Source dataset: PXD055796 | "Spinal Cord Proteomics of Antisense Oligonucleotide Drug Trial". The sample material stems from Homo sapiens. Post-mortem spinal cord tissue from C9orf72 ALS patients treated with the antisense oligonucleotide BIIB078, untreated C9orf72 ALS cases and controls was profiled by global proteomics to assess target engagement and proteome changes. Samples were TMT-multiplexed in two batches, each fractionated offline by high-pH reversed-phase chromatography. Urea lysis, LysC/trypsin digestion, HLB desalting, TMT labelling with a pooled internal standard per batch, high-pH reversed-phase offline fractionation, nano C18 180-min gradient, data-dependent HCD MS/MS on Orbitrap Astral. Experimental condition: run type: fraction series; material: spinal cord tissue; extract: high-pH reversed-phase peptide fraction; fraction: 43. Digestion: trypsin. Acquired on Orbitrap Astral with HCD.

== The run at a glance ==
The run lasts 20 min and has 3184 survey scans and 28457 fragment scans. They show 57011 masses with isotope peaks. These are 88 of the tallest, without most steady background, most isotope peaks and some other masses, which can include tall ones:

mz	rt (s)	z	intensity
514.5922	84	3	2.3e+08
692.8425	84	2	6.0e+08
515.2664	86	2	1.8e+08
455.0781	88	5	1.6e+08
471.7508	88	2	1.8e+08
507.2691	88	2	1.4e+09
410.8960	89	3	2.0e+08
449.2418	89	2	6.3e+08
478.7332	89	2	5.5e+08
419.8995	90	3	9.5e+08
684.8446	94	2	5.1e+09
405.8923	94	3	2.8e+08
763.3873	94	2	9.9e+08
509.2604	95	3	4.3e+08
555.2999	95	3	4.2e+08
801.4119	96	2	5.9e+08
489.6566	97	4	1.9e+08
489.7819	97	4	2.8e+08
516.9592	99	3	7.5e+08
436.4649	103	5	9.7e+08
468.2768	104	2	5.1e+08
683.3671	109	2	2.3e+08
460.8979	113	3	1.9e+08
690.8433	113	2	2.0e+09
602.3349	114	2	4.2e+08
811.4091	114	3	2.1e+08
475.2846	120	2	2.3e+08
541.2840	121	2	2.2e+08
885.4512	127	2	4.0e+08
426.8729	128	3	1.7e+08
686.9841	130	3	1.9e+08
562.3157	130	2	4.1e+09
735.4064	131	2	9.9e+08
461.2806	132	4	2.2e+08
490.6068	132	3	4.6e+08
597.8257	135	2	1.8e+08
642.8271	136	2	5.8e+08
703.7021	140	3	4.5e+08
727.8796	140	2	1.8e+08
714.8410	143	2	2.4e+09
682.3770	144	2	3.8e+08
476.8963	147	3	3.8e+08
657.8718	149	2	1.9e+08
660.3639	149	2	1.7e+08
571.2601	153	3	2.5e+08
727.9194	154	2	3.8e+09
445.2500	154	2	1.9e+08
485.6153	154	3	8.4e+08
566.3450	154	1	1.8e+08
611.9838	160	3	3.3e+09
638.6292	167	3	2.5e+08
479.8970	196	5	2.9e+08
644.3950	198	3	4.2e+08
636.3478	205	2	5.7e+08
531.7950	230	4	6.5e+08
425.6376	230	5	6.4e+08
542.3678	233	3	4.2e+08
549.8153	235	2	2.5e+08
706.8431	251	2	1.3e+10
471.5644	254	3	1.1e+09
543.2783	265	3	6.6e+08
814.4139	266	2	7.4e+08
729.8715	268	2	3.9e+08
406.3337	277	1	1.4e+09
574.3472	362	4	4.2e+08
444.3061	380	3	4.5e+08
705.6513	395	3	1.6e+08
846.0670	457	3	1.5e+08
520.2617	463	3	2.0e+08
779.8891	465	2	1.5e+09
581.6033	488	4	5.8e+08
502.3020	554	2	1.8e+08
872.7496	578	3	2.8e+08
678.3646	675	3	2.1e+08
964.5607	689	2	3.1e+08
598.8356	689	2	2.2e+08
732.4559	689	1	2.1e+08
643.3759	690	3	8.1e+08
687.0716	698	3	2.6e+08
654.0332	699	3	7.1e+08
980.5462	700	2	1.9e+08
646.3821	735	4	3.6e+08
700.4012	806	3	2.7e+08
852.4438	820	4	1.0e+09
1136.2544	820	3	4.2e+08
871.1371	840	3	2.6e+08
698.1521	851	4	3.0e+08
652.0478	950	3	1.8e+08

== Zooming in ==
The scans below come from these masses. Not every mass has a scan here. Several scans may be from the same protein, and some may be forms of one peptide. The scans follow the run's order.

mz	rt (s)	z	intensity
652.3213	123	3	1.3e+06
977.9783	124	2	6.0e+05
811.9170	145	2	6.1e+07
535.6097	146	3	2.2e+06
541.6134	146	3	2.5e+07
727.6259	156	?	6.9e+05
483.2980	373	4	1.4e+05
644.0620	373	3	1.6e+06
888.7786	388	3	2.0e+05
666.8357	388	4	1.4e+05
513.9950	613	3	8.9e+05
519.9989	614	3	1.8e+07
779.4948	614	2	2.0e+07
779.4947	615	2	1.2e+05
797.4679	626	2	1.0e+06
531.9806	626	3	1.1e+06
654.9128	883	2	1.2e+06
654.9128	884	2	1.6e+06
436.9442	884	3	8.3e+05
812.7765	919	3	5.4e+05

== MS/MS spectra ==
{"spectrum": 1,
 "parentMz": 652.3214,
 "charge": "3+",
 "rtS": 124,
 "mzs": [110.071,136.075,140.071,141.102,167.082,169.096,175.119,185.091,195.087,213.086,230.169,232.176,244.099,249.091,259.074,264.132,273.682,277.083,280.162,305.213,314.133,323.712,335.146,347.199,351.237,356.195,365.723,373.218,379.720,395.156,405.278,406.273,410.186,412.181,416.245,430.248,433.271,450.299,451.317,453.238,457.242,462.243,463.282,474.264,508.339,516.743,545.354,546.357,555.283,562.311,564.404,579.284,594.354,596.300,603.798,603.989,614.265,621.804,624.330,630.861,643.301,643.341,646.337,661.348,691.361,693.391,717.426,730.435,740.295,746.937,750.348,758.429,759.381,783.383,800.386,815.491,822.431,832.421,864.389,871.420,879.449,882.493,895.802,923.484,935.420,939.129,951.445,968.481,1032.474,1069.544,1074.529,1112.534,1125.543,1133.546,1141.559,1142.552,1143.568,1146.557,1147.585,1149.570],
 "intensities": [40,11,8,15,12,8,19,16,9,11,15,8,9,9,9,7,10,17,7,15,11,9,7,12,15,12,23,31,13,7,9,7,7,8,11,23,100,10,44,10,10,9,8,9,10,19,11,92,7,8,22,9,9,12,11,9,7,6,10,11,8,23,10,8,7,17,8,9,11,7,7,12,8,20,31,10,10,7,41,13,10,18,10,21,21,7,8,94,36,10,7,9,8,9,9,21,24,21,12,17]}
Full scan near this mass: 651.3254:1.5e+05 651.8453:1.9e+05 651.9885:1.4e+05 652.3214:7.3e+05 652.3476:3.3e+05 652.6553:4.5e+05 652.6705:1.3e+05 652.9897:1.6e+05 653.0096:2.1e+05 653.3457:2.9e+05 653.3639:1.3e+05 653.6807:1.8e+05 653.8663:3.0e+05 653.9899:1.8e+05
Potential peptides: {"[+304.2071]-QLM[+15.9949]ETPANEM[+15.9949]TPTR": 0.99}
From: Cytosol aminopeptidase (LAP3, P28838)
Fragment matches: 175.12 = y_1, 373.22 = y_3, 474.26 = y_4, 750.35 = y_6, 864.39 = y_7, 935.42 = y_8, 1032.47 = y_9, 516.74 = y_9++, 1133.55 = y_10, 433.27 = b_1, 546.36 = b_2, 693.39 = b_3, 822.43 = b_4, 923.48 = b_5, 356.20 = y_3-NH3, 457.24 = y_4-NH3, 800.39 = y_7-CH4SO, 871.42 = y_8-CH4SO, 968.48 = y_9-CH4SO, 1074.53 = b_7-NH3, 405.28 = a_1, 412.18 = internal PANE, 305.21 = cleaved tag

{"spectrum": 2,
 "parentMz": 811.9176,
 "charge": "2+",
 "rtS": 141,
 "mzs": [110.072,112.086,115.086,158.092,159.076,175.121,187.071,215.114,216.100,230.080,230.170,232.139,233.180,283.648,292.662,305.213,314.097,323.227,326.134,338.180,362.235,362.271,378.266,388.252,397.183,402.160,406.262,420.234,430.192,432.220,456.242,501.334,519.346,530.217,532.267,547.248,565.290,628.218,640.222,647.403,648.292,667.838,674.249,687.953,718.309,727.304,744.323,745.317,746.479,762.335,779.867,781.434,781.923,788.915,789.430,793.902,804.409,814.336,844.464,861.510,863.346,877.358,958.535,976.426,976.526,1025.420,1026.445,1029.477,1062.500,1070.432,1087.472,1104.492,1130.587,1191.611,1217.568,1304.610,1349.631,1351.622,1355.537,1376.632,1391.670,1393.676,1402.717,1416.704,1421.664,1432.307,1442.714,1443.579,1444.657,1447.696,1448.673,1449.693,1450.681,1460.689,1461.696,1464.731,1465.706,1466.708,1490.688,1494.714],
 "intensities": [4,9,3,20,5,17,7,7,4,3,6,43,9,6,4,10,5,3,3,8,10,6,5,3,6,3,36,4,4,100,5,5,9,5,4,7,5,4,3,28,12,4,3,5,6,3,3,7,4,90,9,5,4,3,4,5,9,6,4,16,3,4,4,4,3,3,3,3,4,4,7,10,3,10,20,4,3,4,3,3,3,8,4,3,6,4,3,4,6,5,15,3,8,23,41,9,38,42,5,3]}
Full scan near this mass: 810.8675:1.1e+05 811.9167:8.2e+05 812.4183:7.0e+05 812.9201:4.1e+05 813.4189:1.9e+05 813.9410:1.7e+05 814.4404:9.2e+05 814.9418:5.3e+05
Potential peptides: {"[+304.2071]-TIQVDNTDAEGR": 0.99}
From: Cytosol aminopeptidase (LAP3, P28838)
Fragment matches: 175.12 = y_1, 232.14 = y_2, 432.22 = y_4, 547.25 = y_5, 648.29 = y_6, 762.34 = y_7, 877.36 = y_8, 976.43 = y_9, 1104.49 = y_10, 1217.57 = y_11, 406.26 = b_1, 519.35 = b_2, 647.40 = b_3, 746.48 = b_4, 861.51 = b_5, 1191.61 = b_8, 1391.67 = b_10, 158.09 = y_1-NH3, 215.11 = y_2-NH3, 530.22 = y_5-NH3, 744.32 = y_7-H2O, 745.32 = y_7-NH3, 1087.47 = y_10-NH3, 501.33 = b_2-H2O, 844.46 = b_5-NH3, 378.27 = a_1, 159.08 = internal DA-CO, 187.07 = internal DA, 402.16 = internal NTDA, 430.19 = internal VDNT, 456.24 = internal IQVD, 112.09 = immonium R-NH3, 305.21 = cleaved tag

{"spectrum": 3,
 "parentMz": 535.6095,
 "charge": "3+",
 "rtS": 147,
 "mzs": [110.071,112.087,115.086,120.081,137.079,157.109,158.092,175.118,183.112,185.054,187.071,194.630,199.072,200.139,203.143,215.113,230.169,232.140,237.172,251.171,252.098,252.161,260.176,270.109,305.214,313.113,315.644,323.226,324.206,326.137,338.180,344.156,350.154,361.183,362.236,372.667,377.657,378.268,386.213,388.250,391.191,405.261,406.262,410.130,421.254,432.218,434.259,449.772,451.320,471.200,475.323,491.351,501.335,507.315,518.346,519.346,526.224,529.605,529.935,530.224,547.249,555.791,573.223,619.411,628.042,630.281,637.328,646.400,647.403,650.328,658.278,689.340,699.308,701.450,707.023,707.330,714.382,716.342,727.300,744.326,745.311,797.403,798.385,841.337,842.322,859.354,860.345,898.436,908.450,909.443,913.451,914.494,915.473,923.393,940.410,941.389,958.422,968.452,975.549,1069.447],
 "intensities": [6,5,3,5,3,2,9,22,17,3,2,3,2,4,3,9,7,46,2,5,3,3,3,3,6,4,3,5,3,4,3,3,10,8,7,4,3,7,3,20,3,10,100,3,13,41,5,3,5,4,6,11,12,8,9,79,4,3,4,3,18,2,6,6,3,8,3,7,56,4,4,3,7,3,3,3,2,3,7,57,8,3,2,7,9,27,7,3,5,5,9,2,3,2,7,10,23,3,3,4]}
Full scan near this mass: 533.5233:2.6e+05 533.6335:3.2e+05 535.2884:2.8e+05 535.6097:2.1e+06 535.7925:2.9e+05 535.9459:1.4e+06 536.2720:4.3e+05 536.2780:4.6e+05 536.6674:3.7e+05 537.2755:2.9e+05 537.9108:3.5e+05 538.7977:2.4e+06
Compared with scan 2, this peptide measures about 18.01 Da lighter. The peaks in common include scan 2's b_1, b_2, b_3, y_1, y_2, y_4 and y_5. Moved by the same mass: that scan's y_6 to 630.28, y_7 to 744.33, y_8 to 859.35, y_9 to 958.42.
Potential peptides: {"[+304.2071]-TIQVDNT[-18.0106]DAEGR": 0.90}
From: Cytosol aminopeptidase (LAP3, P28838)
Fragment matches: 175.12 = y_1, 232.14 = y_2, 361.18 = y_3, 432.22 = y_4, 547.25 = y_5, 630.28 = y_6, 315.64 = y_6++, 744.33 = y_7, 372.67 = y_7++, 859.35 = y_8, 958.42 = y_9, 406.26 = b_1, 519.35 = b_2, 647.40 = b_3, 975.55 = b_6, 157.11 = y_1-H2O, 158.09 = y_1-NH3, 215.11 = y_2-NH3, 344.16 = y_3-NH3, 530.22 = y_5-NH3, 727.30 = y_7-NH3, 841.34 = y_8-H2O, 842.32 = y_8-NH3, 940.41 = y_9-H2O, 941.39 = y_9-NH3, 471.20 = y_9-NH3++, 1069.45 = y_10-NH3, 501.34 = b_2-H2O, 378.27 = a_1, 491.35 = a_2, 619.41 = a_3, 529.61 = prec-H2O+++, 529.94 = prec-NH3+++, 187.07 = internal DA, 199.07 = internal T[-18.0106]D, 252.10 = internal T[-18.0106]DA-H2O, 270.11 = internal T[-18.0106]DA, 313.11 = internal DNT[-18.0106], 112.09 = immonium R-NH3, 305.21 = cleaved tag

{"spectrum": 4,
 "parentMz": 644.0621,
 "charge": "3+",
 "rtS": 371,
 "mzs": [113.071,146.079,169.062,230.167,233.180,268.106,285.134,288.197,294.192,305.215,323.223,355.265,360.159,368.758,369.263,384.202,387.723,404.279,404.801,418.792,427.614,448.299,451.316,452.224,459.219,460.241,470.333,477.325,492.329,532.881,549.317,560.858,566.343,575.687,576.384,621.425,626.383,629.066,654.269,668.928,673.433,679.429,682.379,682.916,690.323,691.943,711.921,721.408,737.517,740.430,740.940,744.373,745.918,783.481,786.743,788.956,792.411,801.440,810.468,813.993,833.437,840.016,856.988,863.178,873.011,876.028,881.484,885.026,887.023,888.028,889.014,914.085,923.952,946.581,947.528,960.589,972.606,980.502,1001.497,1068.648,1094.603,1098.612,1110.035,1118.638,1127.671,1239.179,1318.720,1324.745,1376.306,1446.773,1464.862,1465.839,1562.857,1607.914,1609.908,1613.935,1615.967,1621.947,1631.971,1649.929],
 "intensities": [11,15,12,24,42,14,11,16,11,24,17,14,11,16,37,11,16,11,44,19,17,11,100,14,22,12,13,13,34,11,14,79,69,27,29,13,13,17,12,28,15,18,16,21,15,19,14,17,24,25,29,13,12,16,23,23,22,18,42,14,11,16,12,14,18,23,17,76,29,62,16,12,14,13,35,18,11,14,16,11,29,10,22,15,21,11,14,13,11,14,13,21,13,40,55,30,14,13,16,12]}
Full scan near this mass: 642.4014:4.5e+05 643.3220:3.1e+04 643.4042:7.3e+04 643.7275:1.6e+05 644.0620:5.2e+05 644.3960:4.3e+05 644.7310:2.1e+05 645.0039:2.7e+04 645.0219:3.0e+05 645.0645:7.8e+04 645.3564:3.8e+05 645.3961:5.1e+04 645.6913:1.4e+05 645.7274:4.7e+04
Potential peptides: {"[+304.2071]-K[+304.2071]VFHMLDK[+304.2071]": 0.99}
From: Parvalbumin alpha (PVALB, P20472)
Fragment matches: 451.32 = y_1, 566.34 = y_2, 679.43 = y_3, 810.47 = y_4, 947.53 = y_5, 1094.60 = y_6, 737.52 = b_1, 369.26 = b_1++, 418.79 = b_2++, 492.33 = b_3++, 560.86 = b_4++, 626.38 = b_5++, 682.92 = b_6++, 740.43 = b_7++, 549.32 = y_2-NH3, 360.16 = internal MLD, 384.20 = internal VFH, 305.22 = cleaved tag

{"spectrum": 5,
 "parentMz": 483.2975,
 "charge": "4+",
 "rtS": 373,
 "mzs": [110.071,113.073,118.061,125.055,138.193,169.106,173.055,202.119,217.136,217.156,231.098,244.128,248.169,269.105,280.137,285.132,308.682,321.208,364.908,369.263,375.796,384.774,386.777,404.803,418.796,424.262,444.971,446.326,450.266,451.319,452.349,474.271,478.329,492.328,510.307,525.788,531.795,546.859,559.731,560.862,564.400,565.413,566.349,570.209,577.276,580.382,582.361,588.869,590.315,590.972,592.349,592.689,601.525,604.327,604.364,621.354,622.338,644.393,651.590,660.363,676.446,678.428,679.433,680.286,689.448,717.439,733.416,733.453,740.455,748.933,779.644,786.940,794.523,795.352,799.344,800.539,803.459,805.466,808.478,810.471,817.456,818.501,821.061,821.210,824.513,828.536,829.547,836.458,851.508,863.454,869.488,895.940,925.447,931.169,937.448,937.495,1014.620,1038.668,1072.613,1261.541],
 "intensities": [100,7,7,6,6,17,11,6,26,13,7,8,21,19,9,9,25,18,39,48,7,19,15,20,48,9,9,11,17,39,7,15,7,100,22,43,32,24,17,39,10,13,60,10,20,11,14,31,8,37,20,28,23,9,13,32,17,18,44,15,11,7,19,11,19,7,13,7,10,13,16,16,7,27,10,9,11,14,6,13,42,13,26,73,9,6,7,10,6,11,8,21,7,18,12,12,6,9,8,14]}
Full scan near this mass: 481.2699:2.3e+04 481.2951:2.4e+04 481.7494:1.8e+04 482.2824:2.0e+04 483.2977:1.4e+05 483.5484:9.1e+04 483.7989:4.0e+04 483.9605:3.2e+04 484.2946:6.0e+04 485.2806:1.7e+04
The same neutral mass as scan 4, at another charge and at about the same time. Shared peaks include scan 4's b_1++, b_2++, b_3++, b_4++, y_1, y_2, y_3 and y_4.
Potential peptides: {"[+304.2071]-K[+304.2071]VFHMLDK[+304.2071]": 0.99}
From: Parvalbumin alpha (PVALB, P20472)
Fragment matches: 451.32 = y_1, 566.35 = y_2, 679.43 = y_3, 810.47 = y_4, 474.27 = y_5++, 369.26 = b_1++, 418.80 = b_2++, 492.33 = b_3++, 560.86 = b_4++, 110.07 = immonium H

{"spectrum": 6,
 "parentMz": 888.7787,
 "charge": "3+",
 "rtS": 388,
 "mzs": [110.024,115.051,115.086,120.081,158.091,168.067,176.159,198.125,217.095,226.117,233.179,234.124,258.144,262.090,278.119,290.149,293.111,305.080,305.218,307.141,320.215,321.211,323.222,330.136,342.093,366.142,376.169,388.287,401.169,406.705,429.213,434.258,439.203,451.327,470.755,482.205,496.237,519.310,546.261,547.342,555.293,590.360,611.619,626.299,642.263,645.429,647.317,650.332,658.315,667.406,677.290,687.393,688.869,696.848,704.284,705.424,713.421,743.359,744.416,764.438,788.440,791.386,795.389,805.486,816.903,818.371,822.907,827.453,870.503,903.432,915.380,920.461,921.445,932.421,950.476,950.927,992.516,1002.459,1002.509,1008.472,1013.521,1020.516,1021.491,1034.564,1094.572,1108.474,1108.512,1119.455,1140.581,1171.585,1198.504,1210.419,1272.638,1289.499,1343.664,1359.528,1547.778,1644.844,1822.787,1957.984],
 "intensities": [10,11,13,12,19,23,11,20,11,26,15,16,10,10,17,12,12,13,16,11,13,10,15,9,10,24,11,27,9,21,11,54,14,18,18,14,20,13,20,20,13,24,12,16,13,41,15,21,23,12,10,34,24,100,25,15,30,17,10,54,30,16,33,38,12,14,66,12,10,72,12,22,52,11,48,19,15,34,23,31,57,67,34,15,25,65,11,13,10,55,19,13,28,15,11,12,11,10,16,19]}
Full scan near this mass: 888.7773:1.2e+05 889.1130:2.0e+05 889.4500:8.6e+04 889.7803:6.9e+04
Potential peptides: {"EK[+304.2071]EDDVPQFTSAGENFDK[+304.2071]": 0.99}
From: Cytosol aminopeptidase (LAP3, P28838)
Fragment matches: 451.33 = y_1, 713.42 = y_3, 827.45 = y_4, 1013.52 = y_6, 1171.59 = y_8, 1272.64 = y_9, 1547.78 = y_11, 1644.84 = y_12, 822.91 = y_12++, 921.45 = b_5, 1020.52 = b_6, 696.85 = b_9++, 903.43 = b_5-H2O, 1002.51 = b_6-H2O, 992.52 = a_6, 120.08 = immonium F

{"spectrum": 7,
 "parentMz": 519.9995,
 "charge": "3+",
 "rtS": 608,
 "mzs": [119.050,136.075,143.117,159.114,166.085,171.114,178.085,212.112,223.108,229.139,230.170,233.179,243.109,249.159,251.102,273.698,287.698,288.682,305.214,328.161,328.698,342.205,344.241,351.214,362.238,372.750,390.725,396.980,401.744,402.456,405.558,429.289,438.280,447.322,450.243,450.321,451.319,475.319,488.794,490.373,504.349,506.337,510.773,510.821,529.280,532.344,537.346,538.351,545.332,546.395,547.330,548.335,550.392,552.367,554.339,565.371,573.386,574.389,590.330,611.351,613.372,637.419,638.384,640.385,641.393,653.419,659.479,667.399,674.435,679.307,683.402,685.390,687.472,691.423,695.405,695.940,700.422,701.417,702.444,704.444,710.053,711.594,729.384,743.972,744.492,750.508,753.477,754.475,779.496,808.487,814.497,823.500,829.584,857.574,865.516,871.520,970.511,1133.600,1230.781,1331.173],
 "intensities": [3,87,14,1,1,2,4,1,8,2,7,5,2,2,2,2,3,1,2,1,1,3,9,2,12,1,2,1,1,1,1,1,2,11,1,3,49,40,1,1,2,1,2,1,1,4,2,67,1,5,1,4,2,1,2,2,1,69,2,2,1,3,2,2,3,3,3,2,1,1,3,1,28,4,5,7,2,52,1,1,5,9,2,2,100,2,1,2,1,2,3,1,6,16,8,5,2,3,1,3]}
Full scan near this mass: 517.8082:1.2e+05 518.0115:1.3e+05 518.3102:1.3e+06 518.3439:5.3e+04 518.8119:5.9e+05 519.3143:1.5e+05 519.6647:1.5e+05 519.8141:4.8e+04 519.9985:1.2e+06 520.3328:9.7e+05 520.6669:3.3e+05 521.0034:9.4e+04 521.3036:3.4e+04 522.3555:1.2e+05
Potential peptides: {"[+304.2071]-GLVLGIYSK[+304.2071]": 0.99}
From: Cytosol aminopeptidase (LAP3, P28838)
Fragment matches: 451.32 = y_1, 538.35 = y_2, 701.42 = y_3, 351.21 = y_3++, 814.50 = y_4, 871.52 = y_5, 362.24 = b_1, 475.32 = b_2, 574.39 = b_3, 687.47 = b_4, 744.49 = b_5, 857.57 = b_6, 683.40 = y_3-H2O, 342.21 = y_3-H2O++, 447.32 = a_2, 546.40 = a_3, 659.48 = a_4, 829.58 = a_6, 779.50 = prec++, 143.12 = internal LG-CO, 171.11 = internal LG, 223.11 = internal YS-CO, 251.10 = internal YS, 136.08 = immonium Y, 305.21 = cleaved tag

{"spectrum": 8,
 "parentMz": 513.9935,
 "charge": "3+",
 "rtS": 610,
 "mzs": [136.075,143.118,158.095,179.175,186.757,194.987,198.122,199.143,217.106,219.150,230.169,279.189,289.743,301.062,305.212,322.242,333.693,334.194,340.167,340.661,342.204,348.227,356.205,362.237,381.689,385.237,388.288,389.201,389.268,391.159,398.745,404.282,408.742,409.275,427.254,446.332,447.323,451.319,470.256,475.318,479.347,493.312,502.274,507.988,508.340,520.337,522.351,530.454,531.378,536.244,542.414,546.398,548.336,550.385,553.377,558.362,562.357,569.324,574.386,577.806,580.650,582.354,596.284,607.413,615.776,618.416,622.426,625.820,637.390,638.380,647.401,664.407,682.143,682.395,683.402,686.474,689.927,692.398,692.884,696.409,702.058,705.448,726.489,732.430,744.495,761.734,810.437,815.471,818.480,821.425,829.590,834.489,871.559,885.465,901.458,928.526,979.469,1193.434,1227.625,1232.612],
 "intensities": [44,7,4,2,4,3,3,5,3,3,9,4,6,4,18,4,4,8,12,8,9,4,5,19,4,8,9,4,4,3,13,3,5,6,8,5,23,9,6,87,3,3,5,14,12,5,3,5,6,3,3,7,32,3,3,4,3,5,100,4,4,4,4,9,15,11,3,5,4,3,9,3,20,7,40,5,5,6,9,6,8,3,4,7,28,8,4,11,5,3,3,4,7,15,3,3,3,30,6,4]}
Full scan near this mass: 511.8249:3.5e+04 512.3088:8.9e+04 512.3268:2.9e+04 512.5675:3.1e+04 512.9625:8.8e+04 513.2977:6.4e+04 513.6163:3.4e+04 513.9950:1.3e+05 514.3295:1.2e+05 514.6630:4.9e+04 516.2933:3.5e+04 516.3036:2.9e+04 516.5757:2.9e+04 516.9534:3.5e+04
Relative to scan 7, this peptide measures about 18.02 Da lighter. Recurring here: scan 7's b_1, b_2, b_3, b_5 and y_1. Shifted by that mass, divided by the ion's charge: scan 7's y_2 to 520.34, y_3 to 683.40, y_3++ to 342.20.
Potential peptides: {"[+304.2071]-GLVLGIYS[-18.0106]K[+304.2071]": 0.90}
From: Cytosol aminopeptidase (LAP3, P28838)
Fragment matches: 451.32 = y_1, 520.34 = y_2, 683.40 = y_3, 342.20 = y_3++, 398.75 = y_4++, 427.25 = y_5++, 362.24 = b_1, 475.32 = b_2, 574.39 = b_3, 744.50 = b_5, 333.69 = y_3-NH3++, 726.49 = b_5-H2O, 447.32 = a_2, 546.40 = a_3, 507.99 = prec-H2O+++, 136.08 = immonium Y, 305.21 = cleaved tag

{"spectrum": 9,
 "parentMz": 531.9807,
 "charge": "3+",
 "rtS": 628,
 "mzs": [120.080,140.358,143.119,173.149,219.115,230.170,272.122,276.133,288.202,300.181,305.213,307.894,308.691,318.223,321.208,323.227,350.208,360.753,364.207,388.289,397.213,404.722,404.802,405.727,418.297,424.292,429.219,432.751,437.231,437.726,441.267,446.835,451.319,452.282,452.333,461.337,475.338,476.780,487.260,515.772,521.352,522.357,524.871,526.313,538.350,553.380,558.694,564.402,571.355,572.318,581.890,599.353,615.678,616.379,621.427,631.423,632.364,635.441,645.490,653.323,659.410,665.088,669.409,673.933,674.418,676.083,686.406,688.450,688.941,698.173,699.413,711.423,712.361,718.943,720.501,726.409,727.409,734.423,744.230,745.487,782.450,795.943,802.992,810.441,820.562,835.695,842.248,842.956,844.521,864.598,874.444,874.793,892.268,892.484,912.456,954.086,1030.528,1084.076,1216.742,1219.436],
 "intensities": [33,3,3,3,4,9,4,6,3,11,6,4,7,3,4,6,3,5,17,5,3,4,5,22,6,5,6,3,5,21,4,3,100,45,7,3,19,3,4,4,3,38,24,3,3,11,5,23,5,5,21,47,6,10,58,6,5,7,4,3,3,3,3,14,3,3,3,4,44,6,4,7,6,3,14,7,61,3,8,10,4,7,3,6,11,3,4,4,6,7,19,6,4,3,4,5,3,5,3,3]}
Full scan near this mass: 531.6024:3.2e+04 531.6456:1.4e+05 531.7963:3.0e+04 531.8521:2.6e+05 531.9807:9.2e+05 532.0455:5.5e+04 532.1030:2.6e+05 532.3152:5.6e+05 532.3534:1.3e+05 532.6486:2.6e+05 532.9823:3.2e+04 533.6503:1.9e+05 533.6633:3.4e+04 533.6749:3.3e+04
Potential peptides: {"[+304.2071]-FFQM[+15.9949]VGLK[+304.2071]": 0.99}
From: Parvalbumin alpha (PVALB, P20472)
Fragment matches: 451.32 = y_1, 564.40 = y_2, 621.43 = y_3, 720.50 = y_4, 360.75 = y_4++, 452.28 = b_1, 599.35 = b_2, 727.41 = b_3, 874.44 = b_4, 1030.53 = b_6, 810.44 = b_4-CH4SO, 424.29 = a_1, 571.36 = a_2, 699.41 = a_3, 526.31 = prec-NH3+++, 276.13 = internal FQ, 120.08 = immonium F, 305.21 = cleaved tag

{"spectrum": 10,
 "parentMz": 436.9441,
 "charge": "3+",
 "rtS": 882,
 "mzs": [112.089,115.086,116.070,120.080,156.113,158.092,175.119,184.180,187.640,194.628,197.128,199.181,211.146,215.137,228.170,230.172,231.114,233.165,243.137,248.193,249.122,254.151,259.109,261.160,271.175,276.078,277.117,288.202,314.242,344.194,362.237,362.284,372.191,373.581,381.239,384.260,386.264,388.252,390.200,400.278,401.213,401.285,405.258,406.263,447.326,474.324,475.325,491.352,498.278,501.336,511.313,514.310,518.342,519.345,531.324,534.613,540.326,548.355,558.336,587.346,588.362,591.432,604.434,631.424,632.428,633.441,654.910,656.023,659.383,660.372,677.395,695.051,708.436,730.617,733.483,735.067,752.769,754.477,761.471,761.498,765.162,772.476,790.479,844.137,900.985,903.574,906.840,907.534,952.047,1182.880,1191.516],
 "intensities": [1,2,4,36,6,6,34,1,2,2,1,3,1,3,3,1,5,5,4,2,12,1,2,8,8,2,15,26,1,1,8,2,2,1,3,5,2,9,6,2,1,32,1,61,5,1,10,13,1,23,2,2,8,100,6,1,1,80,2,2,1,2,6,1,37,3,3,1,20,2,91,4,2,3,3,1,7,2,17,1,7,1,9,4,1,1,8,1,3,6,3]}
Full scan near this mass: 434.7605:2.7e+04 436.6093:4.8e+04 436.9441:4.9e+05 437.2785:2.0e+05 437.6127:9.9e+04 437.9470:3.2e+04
Potential peptides: {"[+304.2071]-TLIEFLLR": 0.99}
From: Cytosol aminopeptidase (LAP3, P28838)
Fragment matches: 175.12 = y_1, 288.20 = y_2, 401.29 = y_3, 548.36 = y_4, 677.40 = y_5, 790.48 = y_6, 406.26 = b_1, 519.35 = b_2, 632.43 = b_3, 761.47 = b_4, 158.09 = y_1-NH3, 271.18 = y_2-NH3, 384.26 = y_3-NH3, 531.32 = y_4-NH3, 659.38 = y_5-H2O, 660.37 = y_5-NH3, 772.48 = y_6-H2O, 501.34 = b_2-H2O, 491.35 = a_2, 604.43 = a_3, 654.91 = prec++, 233.17 = internal FL-CO, 249.12 = internal EF-CO, 259.11 = internal EF-H2O, 261.16 = internal FL, 277.12 = internal EF, 372.19 = internal IEF-H2O, 390.20 = internal IEF, 120.08 = immonium F

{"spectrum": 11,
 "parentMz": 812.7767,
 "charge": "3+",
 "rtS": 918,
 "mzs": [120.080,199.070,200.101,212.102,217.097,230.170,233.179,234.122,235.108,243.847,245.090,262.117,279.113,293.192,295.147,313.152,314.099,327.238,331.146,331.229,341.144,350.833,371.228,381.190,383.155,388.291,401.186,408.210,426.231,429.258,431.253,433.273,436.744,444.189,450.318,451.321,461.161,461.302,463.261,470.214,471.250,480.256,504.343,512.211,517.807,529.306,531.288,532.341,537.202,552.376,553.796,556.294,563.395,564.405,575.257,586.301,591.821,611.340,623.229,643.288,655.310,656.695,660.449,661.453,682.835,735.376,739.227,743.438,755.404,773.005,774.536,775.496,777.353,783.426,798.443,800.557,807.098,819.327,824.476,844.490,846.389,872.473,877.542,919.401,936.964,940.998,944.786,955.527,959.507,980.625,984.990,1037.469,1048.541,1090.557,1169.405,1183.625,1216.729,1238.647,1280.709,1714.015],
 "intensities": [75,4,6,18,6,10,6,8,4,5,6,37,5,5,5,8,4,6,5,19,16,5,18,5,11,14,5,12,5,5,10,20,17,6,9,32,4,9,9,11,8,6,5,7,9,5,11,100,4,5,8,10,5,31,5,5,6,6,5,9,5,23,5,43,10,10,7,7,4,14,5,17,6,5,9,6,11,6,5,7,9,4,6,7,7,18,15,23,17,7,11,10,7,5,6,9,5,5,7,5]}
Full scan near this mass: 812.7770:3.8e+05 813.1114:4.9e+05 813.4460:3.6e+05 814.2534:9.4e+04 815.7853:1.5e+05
Potential peptides: {"[+304.2071]-QVPNESFFNFFNPLK[+304.2071]": 0.99}
From: Nucleosome assembly protein 1-like 4 (NAP1L4, Q99733)
Fragment matches: 451.32 = y_1, 564.41 = y_2, 661.45 = y_3, 331.23 = y_3++, 775.50 = y_4, 433.27 = b_1, 532.34 = b_2, 743.44 = b_4, 872.47 = b_5, 959.51 = b_6, 504.34 = a_2, 807.10 = prec-NH3+++, 341.14 = internal PNE, 120.08 = immonium F

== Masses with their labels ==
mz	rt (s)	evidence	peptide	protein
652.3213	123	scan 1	[+304.2071]-QLM[+15.9949]ETPANEM[+15.9949]TPTR	LAP3
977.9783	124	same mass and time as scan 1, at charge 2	[+304.2071]-QLM[+15.9949]ETPANEM[+15.9949]TPTR	LAP3
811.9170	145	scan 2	[+304.2071]-TIQVDNTDAEGR	LAP3
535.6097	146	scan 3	[+304.2071]-TIQVDNT[-18.0106]DAEGR	LAP3
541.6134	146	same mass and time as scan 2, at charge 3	[+304.2071]-TIQVDNTDAEGR	LAP3
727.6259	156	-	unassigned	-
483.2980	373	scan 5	[+304.2071]-K[+304.2071]VFHMLDK[+304.2071]	PVALB
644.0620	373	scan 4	[+304.2071]-K[+304.2071]VFHMLDK[+304.2071]	PVALB
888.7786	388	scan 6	EK[+304.2071]EDDVPQFTSAGENFDK[+304.2071]	LAP3
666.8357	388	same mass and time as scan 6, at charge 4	EK[+304.2071]EDDVPQFTSAGENFDK[+304.2071]	LAP3
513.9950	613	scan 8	[+304.2071]-GLVLGIYS[-18.0106]K[+304.2071]	LAP3
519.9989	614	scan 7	[+304.2071]-GLVLGIYSK[+304.2071]	LAP3
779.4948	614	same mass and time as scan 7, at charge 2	[+304.2071]-GLVLGIYSK[+304.2071]	LAP3
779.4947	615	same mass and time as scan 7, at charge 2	[+304.2071]-GLVLGIYSK[+304.2071]	LAP3
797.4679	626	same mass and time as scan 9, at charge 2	[+304.2071]-FFQM[+15.9949]VGLK[+304.2071]	PVALB
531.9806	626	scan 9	[+304.2071]-FFQM[+15.9949]VGLK[+304.2071]	PVALB
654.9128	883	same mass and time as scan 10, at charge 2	[+304.2071]-TLIEFLLR	LAP3
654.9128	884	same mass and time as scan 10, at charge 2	[+304.2071]-TLIEFLLR	LAP3
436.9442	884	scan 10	[+304.2071]-TLIEFLLR	LAP3
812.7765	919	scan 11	[+304.2071]-QVPNESFFNFFNPLK[+304.2071]	NAP1L4

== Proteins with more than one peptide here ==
- Scans 1, 2, 3, 6, 7, 8 and 10: 5 peptides of Cytosol aminopeptidase (LAP3, P28838). These scans cover residues 35-61, 201-214, 357-368 and 506-513 of its 519 residues.
- Scans 4, 5 and 9: 2 peptides of Parvalbumin alpha (PVALB, P20472). These scans cover residues 30-37 and 46-53 of its 110 residues.